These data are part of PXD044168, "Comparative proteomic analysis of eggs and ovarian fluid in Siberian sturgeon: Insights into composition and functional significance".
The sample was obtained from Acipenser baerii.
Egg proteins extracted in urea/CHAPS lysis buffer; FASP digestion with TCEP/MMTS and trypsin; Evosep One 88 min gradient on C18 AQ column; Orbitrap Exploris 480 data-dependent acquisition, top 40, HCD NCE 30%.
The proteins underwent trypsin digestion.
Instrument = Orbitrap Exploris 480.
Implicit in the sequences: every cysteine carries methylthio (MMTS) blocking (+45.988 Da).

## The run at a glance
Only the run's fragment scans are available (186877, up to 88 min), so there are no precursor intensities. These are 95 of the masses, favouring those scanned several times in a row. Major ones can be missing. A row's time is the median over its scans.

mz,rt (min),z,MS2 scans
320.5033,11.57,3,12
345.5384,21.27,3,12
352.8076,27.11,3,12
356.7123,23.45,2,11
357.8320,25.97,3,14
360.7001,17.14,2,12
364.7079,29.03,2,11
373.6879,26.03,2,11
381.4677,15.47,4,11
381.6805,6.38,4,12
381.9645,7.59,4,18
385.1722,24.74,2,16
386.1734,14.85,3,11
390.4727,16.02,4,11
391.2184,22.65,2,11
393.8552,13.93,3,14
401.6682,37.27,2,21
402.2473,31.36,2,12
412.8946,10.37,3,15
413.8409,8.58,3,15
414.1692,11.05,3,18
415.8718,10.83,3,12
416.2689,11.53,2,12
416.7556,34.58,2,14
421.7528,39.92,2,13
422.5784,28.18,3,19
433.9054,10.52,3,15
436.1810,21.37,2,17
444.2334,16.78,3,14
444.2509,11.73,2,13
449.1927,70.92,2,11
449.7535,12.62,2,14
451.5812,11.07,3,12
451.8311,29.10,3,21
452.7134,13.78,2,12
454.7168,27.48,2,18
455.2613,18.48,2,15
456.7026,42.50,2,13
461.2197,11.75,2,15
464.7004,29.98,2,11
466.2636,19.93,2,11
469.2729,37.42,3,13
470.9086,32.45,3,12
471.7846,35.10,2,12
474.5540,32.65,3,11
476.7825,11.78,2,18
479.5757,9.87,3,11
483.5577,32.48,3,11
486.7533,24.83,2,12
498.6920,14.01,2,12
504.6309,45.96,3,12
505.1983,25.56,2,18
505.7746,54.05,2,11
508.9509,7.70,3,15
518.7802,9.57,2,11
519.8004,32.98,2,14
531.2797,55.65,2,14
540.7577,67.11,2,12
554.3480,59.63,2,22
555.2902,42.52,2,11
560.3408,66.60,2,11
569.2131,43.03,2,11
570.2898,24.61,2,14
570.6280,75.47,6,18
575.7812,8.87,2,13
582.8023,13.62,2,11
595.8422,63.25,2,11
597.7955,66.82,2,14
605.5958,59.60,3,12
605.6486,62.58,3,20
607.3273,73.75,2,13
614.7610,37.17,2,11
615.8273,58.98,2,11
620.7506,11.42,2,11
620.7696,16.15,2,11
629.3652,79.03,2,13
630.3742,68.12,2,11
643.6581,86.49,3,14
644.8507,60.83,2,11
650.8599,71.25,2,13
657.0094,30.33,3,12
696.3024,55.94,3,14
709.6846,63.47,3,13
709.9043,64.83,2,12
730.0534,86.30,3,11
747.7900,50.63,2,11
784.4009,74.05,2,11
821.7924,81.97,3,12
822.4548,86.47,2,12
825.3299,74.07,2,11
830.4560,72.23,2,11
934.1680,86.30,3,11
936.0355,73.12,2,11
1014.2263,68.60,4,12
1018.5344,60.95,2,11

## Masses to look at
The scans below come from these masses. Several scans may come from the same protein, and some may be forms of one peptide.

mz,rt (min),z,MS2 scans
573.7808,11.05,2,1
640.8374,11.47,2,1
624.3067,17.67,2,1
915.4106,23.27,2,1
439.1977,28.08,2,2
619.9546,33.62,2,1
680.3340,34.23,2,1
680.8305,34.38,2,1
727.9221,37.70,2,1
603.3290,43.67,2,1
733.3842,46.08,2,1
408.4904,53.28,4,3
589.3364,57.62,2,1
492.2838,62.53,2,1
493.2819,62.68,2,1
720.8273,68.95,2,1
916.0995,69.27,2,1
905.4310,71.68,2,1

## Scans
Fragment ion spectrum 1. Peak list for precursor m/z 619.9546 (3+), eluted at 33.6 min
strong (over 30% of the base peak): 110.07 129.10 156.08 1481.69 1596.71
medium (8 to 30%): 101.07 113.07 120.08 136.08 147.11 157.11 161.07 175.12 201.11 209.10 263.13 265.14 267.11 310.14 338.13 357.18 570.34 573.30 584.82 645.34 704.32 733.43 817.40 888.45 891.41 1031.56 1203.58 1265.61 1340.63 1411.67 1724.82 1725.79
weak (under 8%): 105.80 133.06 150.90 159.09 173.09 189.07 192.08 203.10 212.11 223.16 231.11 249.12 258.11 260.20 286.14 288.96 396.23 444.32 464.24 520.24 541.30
ID: GMEQAIDSHAIAEEEAR at M+1 (probable, 85%)
Protein: a variant or close relative of MICOS complex subunit MIC60 (EOD39_4809, A0A444UGM6, Acipenser ruthenus)
Annotation: 110.07 = imm. H, 175.12 = y1+, 891.41 = y16-H2O++, 101.07 = imm. Q, 817.40 = y7+, 888.45 = y8+, 704.32 = y6+, 1411.67 = y13+, 1340.63 = y12+, 161.07 = a2+, 189.07 = b2+

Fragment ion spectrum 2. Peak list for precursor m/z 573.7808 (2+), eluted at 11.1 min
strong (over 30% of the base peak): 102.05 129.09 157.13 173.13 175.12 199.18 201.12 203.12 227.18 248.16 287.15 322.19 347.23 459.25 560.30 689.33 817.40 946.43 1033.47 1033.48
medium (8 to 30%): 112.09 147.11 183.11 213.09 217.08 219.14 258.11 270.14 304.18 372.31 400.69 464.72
ID: LSEQETHFR (secure, 99%)
Protein: MICOS complex subunit MIC60 (EOD39_4809, A0A444UGM6, Acipenser ruthenus)
Annotation: 817.40 = y6+, 1033.47 = y8+, 689.33 = y5+, 946.43 = y7+, 560.30 = y4+, 175.12 = y1+, 173.13 = a2+, 322.19 = y2+, 201.12 = b2+, 459.25 = y3+, 102.05 = imm. E, 464.72 = y7-H2O++, 400.69 = y6-NH3++, 183.11 = b2-H2O+, 304.18 = y2-H2O+, 258.11 = int. EQ, 217.08 = int. SE, 112.09 = imm. R-NH3

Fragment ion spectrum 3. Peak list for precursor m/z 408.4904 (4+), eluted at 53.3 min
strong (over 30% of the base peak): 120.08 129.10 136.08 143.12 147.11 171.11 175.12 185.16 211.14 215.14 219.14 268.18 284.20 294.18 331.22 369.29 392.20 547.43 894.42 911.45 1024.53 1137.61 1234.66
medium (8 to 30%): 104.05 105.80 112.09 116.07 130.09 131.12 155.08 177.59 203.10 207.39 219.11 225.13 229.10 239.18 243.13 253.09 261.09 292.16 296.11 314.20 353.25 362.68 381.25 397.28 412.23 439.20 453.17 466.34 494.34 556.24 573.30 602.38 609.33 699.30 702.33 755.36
ID: IGLLPLLQAEHDRR (secure, 99%)
Protein: NADH dehydrogenase [ubiquinone] 1 alpha subcomplex subunit 13 (NDUFA13, A0AAD8FTW4, Acipenser oxyrinchus)
Annotation: 1024.53 = y8+, 894.42 = y7-NH3+, 175.12 = y1+, 911.45 = y7+, 284.20 = b3+, 331.22 = y2+, 1137.61 = y9+, 1234.66 = y10+, 211.14 = int. LP, 392.20 = y6++, 143.12 = a2+, 171.11 = b2+, 369.29 = a4+, 397.28 = b4+, 381.25 = int. GLLP, 292.16 = y4++, 494.34 = b5+, 412.23 = y10+++, 466.34 = a5+, 112.09 = imm. R-NH3, 253.09 = int. HD, 609.33 = y10-NH3++, 453.17 = int. AEHD, 314.20 = y2-NH3+

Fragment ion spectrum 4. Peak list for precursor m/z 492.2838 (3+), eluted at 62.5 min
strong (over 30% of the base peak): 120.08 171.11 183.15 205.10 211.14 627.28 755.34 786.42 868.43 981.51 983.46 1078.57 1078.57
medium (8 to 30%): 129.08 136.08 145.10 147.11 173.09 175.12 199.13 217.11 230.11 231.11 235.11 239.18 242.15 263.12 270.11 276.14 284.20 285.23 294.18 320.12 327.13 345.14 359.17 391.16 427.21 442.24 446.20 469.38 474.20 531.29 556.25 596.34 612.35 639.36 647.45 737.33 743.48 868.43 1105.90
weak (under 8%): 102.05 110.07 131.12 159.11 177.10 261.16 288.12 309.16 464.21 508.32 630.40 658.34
Against scan 3, the neutral mass is about 156.10 Da lighter. The peaks in common include that scan's b2+, b3+ and y1+. Shifted by that mass: that scan's y7+ to 755.34 (y6+ here), y8+ to 868.43 (y7+ here), y9+ to 981.51 (y8+ here), y10+ to 1078.57 (y9+ here).
ID: IGLLPLLQAEHDR (secure, 99%)
Protein: NADH dehydrogenase [ubiquinone] 1 alpha subcomplex subunit 13 (NDUFA13, A0AAD8FTW4, Acipenser oxyrinchus)
Annotation: 1078.57 = y9+, 868.43 = y7+, 755.34 = y6+, 205.10 = y3-H2O++, 627.28 = y5+, 171.11 = b2+, 981.51 = y8+, 284.20 = b3+, 175.12 = y1+, 270.11 = y4-NH3++, 737.33 = y6-H2O+, 556.25 = y4+, 427.21 = y3+, 596.34 = y10++, 110.07 = imm. H

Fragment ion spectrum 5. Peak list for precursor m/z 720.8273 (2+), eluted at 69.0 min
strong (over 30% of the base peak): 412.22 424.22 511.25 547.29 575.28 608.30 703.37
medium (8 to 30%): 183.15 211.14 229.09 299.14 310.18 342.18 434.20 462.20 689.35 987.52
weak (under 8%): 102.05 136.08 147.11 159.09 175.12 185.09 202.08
ID: unidentified

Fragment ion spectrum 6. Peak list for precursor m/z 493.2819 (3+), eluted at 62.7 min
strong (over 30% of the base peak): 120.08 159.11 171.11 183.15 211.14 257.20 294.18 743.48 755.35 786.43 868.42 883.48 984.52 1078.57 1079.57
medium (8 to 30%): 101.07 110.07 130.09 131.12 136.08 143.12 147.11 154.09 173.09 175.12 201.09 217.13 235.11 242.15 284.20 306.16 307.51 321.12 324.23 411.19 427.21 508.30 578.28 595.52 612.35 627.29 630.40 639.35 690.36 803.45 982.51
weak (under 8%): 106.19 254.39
ID: IGLLPLLQAEHDR at M+3 (probable, 90%)
Protein: NADH dehydrogenase [ubiquinone] 1 alpha subcomplex subunit 13 (NDUFA13, A0AAD8FTW4, Acipenser oxyrinchus)
Annotation: 1079.57 = y9+ M+1, 755.35 = y6+, 868.42 = y7+, 171.11 = b2+, 1078.57 = y9+, 627.29 = y5+, 175.12 = y1+, 110.07 = imm. H, 427.21 = y3+, 143.12 = a2+, 284.20 = b3+, 324.23 = int. LLP, 101.07 = imm. Q

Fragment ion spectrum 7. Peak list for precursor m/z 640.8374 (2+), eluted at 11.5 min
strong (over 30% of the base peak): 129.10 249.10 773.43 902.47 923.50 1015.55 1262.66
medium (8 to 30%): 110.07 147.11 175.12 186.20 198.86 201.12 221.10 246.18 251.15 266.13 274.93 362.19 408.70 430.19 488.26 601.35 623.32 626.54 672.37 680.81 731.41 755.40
ID: QHIETALGQQR (secure, 99%)
Protein: MICOS complex subunit MIC60 (EOD39_4809, A0A444UGM6, Acipenser ruthenus)
Annotation: 1015.55 = y9+, 902.47 = y8+, 249.10 = b2-NH3+, 773.43 = y7+, 672.37 = y6+, 175.12 = y1+, 601.35 = y5+, 488.26 = y4+, 362.19 = b3-NH3+, 110.07 = imm. H, 266.13 = b2+, 251.15 = int. HI

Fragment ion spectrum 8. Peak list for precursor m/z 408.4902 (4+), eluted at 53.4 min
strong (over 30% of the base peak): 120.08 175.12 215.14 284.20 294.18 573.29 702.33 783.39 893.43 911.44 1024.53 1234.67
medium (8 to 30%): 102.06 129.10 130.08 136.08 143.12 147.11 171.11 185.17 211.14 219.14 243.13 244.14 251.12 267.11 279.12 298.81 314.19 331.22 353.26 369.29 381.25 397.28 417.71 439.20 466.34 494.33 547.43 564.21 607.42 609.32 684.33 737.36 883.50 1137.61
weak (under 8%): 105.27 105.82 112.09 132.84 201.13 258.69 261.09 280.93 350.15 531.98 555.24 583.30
Same precursor as scan 3 and at about the same time. Recurring here: scan 3's b4+, b5+, y1+, y2+, y7+, y8+, y9+ and y10+.
ID: IGLLPLLQAEHDRR (secure, 99%)
Protein: NADH dehydrogenase [ubiquinone] 1 alpha subcomplex subunit 13 (NDUFA13, A0AAD8FTW4, Acipenser oxyrinchus)
Annotation: 1024.53 = y8+, 1234.67 = y10+, 911.44 = y7+, 893.43 = y7-H2O+, 783.39 = y6+, 175.12 = y1+, 284.20 = b3+, 1137.61 = y9+, 331.22 = y2+, 494.33 = b5+, 211.14 = int. LP, 397.28 = b4+, 102.06 = imm. E, 143.12 = a2+, 381.25 = int. GLLP, 369.29 = a4+, 314.19 = y2-NH3+, 171.11 = b2+, 609.32 = y10-NH3++, 607.42 = b6+, 466.34 = a5+, 583.30 = y4+, 112.09 = imm. R-NH3

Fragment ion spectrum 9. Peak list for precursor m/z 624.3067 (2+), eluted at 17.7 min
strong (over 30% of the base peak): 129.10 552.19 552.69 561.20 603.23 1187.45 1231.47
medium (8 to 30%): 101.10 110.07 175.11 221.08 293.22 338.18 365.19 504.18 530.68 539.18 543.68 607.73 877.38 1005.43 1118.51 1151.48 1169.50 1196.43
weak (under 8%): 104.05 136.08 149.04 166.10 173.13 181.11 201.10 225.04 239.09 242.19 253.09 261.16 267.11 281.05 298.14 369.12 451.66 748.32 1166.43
ID: KLQEWEEER at M+1 (favoured, 75%)
Protein: 28S ribosomal protein S27, mitochondrial (EOD39_18751, A0A444U3P3, Acipenser ruthenus), if the peptide is right
Annotation: 1005.43 = y7+, 1118.51 = y8+, 748.32 = y5+, 242.19 = b2+

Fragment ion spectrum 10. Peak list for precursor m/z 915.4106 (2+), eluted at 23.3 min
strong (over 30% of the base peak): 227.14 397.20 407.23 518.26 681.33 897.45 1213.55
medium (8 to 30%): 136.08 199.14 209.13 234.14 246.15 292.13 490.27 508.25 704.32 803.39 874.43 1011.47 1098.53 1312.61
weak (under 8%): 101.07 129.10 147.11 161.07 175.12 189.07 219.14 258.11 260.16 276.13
ID: GMEQAVDSHAVAEEEAR at M+1 (secure, 99%)
Protein: MICOS complex subunit MIC60 (EOD39_4809, A0A444UGM6, Acipenser ruthenus)
Annotation: 1213.55 = y11+, 1312.61 = y12+, 1098.53 = y10+, 704.32 = y6+, 874.43 = y8+, 803.39 = y7+, 1011.47 = y9+, 246.15 = y2+, 101.07 = imm. Q, 189.07 = b2+, 175.12 = y1+, 161.07 = a2+

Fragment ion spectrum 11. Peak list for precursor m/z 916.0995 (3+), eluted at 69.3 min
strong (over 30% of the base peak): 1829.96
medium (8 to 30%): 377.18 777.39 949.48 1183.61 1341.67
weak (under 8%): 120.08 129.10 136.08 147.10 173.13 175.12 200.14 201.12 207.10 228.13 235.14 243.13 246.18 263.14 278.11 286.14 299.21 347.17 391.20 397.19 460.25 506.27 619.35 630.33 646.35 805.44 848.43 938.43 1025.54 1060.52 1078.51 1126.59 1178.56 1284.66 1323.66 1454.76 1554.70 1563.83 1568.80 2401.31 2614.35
ID: VTDYAEEKEISSSDLETAMSVIGDR at M+1 (probable, 90%)
Protein: Huntingtin-interacting protein K-like (HYPK, A0AAD8FUV0, Acipenser oxyrinchus)
Annotation: 949.48 = y9+, 777.39 = y7+, 1078.51 = y10+, 646.35 = y6+, 848.43 = y8+, 136.08 = imm. Y, 175.12 = y1+, 1178.56 = b10+, 347.17 = y3+, 1060.52 = y10-H2O+, 1554.70 = b14+, 460.25 = y4+, 173.13 = a2+, 286.14 = int. IGD

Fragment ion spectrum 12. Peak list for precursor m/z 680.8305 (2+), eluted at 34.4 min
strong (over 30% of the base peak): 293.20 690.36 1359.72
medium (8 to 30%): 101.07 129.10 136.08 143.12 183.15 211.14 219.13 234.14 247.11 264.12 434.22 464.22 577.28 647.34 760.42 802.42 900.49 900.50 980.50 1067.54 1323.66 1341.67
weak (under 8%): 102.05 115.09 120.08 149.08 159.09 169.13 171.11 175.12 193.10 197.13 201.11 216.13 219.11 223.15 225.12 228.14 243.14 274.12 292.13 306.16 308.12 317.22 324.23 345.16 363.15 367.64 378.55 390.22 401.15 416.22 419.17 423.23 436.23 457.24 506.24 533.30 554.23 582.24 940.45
ID: QYSGYLNVAESK at M+2 (probable, 90%)
Protein: Carboxypeptidase (EOD39_16494, A0A444V5U0, Acipenser ruthenus)
Annotation: 129.10 = y1-H2O+, 136.08 = imm. Y, 760.42 = y7+, 234.14 = y2+, 1067.54 = y10+, 647.34 = y6+, 434.22 = y4+, 980.50 = y9+, 101.07 = a1+, 274.12 = b2-H2O+, 533.30 = y5+, 292.13 = b2+, 216.13 = y2-H2O+, 416.22 = y4-H2O+

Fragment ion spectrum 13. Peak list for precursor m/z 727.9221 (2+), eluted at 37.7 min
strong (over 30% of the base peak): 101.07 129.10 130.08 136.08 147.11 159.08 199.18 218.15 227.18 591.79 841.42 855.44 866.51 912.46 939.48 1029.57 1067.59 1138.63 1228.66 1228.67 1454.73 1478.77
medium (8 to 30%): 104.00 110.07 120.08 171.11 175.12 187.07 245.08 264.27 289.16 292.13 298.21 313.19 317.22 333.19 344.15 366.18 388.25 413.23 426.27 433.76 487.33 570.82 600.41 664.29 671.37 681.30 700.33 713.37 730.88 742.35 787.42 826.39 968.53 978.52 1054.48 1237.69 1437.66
ID: IIAQYHELVAVAK (secure, 99%)
Protein: MICOS complex subunit MIC60 (EOD39_4809, A0A444UGM6, Acipenser ruthenus)
Annotation: 199.18 = a2+, 147.11 = y1+, 218.15 = y2+, 1138.63 = b10+, 227.18 = b2+, 866.51 = y8+, 1029.57 = y9+, 855.44 = b7+, 1228.67 = y11+, 1067.59 = b9+, 101.07 = imm. Q, 136.08 = imm. Y, 317.22 = y3+, 968.53 = b8+, 110.07 = imm. H, 570.82 = y10-NH3++, 671.37 = y12++, 1237.69 = b11+, 433.76 = y8++, 600.41 = y6+, 298.21 = b3+, 388.25 = y4+, 292.13 = int. QY, 426.27 = b4+, 313.19 = int. IAQ, 171.11 = int. VA, 487.33 = y5+

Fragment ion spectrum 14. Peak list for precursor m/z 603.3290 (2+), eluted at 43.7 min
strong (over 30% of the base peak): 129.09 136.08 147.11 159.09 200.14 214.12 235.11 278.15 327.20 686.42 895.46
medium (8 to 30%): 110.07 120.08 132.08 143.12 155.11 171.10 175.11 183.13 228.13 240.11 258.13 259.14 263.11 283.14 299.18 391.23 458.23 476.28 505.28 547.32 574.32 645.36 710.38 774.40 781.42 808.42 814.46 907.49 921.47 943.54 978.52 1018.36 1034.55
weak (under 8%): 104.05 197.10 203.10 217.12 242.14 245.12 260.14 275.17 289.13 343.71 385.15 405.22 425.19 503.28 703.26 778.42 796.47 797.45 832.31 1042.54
ID: NIAVYAALDQK (secure, 99%)
Protein: Ovochymase-2-like (OVCH1, A0AAD8DGJ6, Acipenser oxyrinchus)
Annotation: 200.14 = a2+, 136.08 = imm. Y, 228.13 = b2+, 978.52 = y9+, 808.42 = y7+, 907.49 = y8+, 645.36 = y6+, 574.32 = y5+, 503.28 = y4+, 1042.54 = b10-NH3+, 275.17 = y2+

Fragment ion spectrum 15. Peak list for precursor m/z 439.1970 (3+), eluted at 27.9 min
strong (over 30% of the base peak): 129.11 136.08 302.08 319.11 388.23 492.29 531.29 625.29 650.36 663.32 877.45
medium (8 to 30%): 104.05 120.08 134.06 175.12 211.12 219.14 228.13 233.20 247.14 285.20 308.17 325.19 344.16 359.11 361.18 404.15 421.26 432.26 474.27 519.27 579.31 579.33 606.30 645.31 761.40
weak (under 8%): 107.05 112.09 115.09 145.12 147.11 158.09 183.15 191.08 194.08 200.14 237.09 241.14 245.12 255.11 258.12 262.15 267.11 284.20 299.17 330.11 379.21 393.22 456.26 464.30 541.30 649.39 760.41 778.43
ID: unidentified
A peptide near this m/z would explain some peaks: HAVLAYGSMVNR/3 at m/z 439.89, with 175.12 = y1+, 308.17 = b3+, 388.23 = y3+, 421.26 = b4+, 492.29 = b5+, 519.27 = y4+, 606.30 = y5+, 663.32 = y6+

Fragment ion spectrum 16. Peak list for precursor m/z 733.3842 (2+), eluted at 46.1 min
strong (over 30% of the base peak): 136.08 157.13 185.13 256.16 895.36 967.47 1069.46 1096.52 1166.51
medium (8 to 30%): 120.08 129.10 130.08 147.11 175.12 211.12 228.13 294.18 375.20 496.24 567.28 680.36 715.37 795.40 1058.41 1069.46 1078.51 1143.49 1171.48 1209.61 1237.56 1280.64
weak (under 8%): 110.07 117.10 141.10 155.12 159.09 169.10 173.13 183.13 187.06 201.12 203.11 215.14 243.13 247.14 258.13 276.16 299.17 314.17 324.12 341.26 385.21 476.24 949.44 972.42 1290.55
ID: LAAIEATDIAGYEK at M+1 (secure, 99%)
Protein: 28S ribosomal protein S27, mitochondrial (EOD39_18751, A0A444U3P3, Acipenser ruthenus)
Annotation: 1096.52 = y10+, 185.13 = b2+, 256.16 = b3+, 967.47 = y9+, 136.08 = imm. Y, 157.13 = a2+, 129.10 = y1-H2O+, 147.11 = y1+, 567.28 = y5+, 496.24 = y4+, 1280.64 = y12+, 1209.61 = y11+, 1078.51 = y10-H2O+, 680.36 = y6+, 795.40 = y7+, 385.21 = int. AAIE, 314.17 = int. AIE, 243.13 = int. IE, 276.16 = y2+, 215.14 = int. IE-CO

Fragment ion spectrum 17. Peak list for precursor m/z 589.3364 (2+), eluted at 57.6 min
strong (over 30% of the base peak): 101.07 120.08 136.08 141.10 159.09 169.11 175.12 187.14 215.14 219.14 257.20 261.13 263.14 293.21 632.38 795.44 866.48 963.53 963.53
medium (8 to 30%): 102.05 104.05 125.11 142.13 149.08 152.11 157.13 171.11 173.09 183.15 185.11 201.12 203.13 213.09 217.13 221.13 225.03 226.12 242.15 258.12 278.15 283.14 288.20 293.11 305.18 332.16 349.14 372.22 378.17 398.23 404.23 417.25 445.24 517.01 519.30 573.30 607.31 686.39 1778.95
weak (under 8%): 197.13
ID: LTPAYLQLMK (secure, 99%)
Protein: Erlin-2-like (erlin2, A0AAD8CPM2, Acipenser oxyrinchus)
Annotation: 187.14 = a2+, 963.53 = y8+, 866.48 = y7+, 795.44 = y6+, 136.08 = imm. Y, 101.07 = imm. Q, 261.13 = y2-NH3+, 215.14 = b2+, 632.38 = y5+, 573.30 = int. PAYLQ, 332.16 = int. PAY, 686.39 = int. PAYLQL, 104.05 = imm. M, 519.30 = y4+, 445.24 = int. PAYL, 278.15 = y2+, 398.23 = y6++, 197.13 = b2-H2O+

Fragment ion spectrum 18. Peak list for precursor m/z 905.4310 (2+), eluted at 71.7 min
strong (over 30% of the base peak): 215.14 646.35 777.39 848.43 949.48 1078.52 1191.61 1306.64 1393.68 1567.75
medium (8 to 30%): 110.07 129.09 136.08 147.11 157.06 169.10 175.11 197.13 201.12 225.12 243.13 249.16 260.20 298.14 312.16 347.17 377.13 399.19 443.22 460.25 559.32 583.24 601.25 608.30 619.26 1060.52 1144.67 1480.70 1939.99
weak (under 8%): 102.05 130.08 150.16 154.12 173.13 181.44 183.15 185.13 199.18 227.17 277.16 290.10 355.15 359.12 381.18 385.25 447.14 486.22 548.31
ID: EISSSDLETAMSVIGDR (secure, 99%)
Protein: Huntingtin-interacting protein K-like (HYPK, A0AAD8FUV0, Acipenser oxyrinchus)
Annotation: 1078.52 = y10+, 949.48 = y9+, 215.14 = a2+, 848.43 = y8+, 1191.61 = y11+, 777.39 = y7+, 646.35 = y6+, 1567.75 = y15+, 1393.68 = y13+, 1306.64 = y12+, 347.17 = y3+, 1480.70 = y14+, 460.25 = y4+, 312.16 = b3-H2O+, 243.13 = b2+, 601.25 = b6-H2O+, 619.26 = b6+, 399.19 = b4-H2O+, 225.12 = b2-H2O+, 1060.52 = y10-H2O+, 377.13 = int. SSSD, 443.22 = y4-NH3+, 559.32 = y5+, 201.12 = int. IS, 290.10 = int. SSD, 173.13 = int. IS-CO, 102.05 = a1+, 486.22 = b5-H2O+

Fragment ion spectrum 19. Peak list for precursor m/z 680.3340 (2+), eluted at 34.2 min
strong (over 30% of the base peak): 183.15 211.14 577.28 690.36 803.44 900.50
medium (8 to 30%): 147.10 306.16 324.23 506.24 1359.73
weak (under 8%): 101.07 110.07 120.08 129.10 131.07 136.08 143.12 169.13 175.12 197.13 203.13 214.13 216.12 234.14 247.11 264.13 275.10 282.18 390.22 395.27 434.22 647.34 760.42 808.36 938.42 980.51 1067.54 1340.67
ID: QYSGYLNVAESK at M+1 (probable, 90%)
Protein: Carboxypeptidase (EOD39_16494, A0A444V5U0, Acipenser ruthenus)
Annotation: 760.42 = y7+, 1067.54 = y10+, 136.08 = imm. Y, 647.34 = y6+, 264.13 = a2+, 434.22 = y4+, 234.14 = y2+, 101.07 = a1+, 980.51 = y9+, 808.36 = b7-H2O+, 275.10 = b2-NH3+

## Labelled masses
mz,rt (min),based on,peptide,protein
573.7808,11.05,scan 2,LSEQETHFR,MICOS complex subunit MIC60 (A0A444UGM6)
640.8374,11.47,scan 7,QHIETALGQQR,MICOS complex subunit MIC60 (A0A444UGM6)
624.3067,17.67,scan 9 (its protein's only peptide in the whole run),KLQEWEEER at M+1 (uncertain),"28S ribosomal protein S27, mitochondrial (A0A444U3P3), if the peptide is right (rests on one peptide)"
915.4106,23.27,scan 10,GMEQAVDSHAVAEEEAR at M+1,MICOS complex subunit MIC60 (A0A444UGM6)
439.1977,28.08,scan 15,unknown,-
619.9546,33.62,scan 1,GMEQAIDSHAIAEEEAR at M+1,a variant or close relative of MICOS complex subunit MIC60 (A0A444UGM6)
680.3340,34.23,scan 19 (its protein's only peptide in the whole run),QYSGYLNVAESK at M+1,Carboxypeptidase (A0A444V5U0) (rests on one peptide)
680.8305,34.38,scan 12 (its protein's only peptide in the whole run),QYSGYLNVAESK at M+2,Carboxypeptidase (A0A444V5U0) (rests on one peptide)
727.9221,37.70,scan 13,IIAQYHELVAVAK,MICOS complex subunit MIC60 (A0A444UGM6)
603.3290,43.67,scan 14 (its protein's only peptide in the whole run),NIAVYAALDQK,OVCH1 (rests on one peptide)
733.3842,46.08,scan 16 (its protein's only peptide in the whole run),LAAIEATDIAGYEK at M+1,"28S ribosomal protein S27, mitochondrial (A0A444U3P3) (rests on one peptide)"
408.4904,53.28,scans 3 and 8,IGLLPLLQAEHDRR,NDUFA13
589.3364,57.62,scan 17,LTPAYLQLMK,erlin2
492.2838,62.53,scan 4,IGLLPLLQAEHDR,NDUFA13
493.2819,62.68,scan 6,IGLLPLLQAEHDR at M+3,NDUFA13
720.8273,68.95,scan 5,unknown,-
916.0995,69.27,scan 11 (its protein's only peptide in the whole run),VTDYAEEKEISSSDLETAMSVIGDR at M+1,HYPK (rests on one peptide)
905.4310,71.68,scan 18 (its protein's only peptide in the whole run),EISSSDLETAMSVIGDR,HYPK (rests on one peptide)

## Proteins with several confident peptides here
- Scans 1, 2, 7, 10 and 13: 5 peptides of MICOS complex subunit MIC60 (EOD39_4809, A0A444UGM6, Acipenser ruthenus) or of its close relatives.
- Scans 3, 4, 6 and 8: 2 peptides of NADH dehydrogenase [ubiquinone] 1 alpha subcomplex subunit 13 (NDUFA13, A0AAD8FTW4, Acipenser oxyrinchus). These scans cover residues 69-82 of its 144 residues.
- Scans 11 and 18: 2 peptides of Huntingtin-interacting protein K-like (HYPK, A0AAD8FUV0, Acipenser oxyrinchus). These scans cover residues 38-62 of its 121 residues.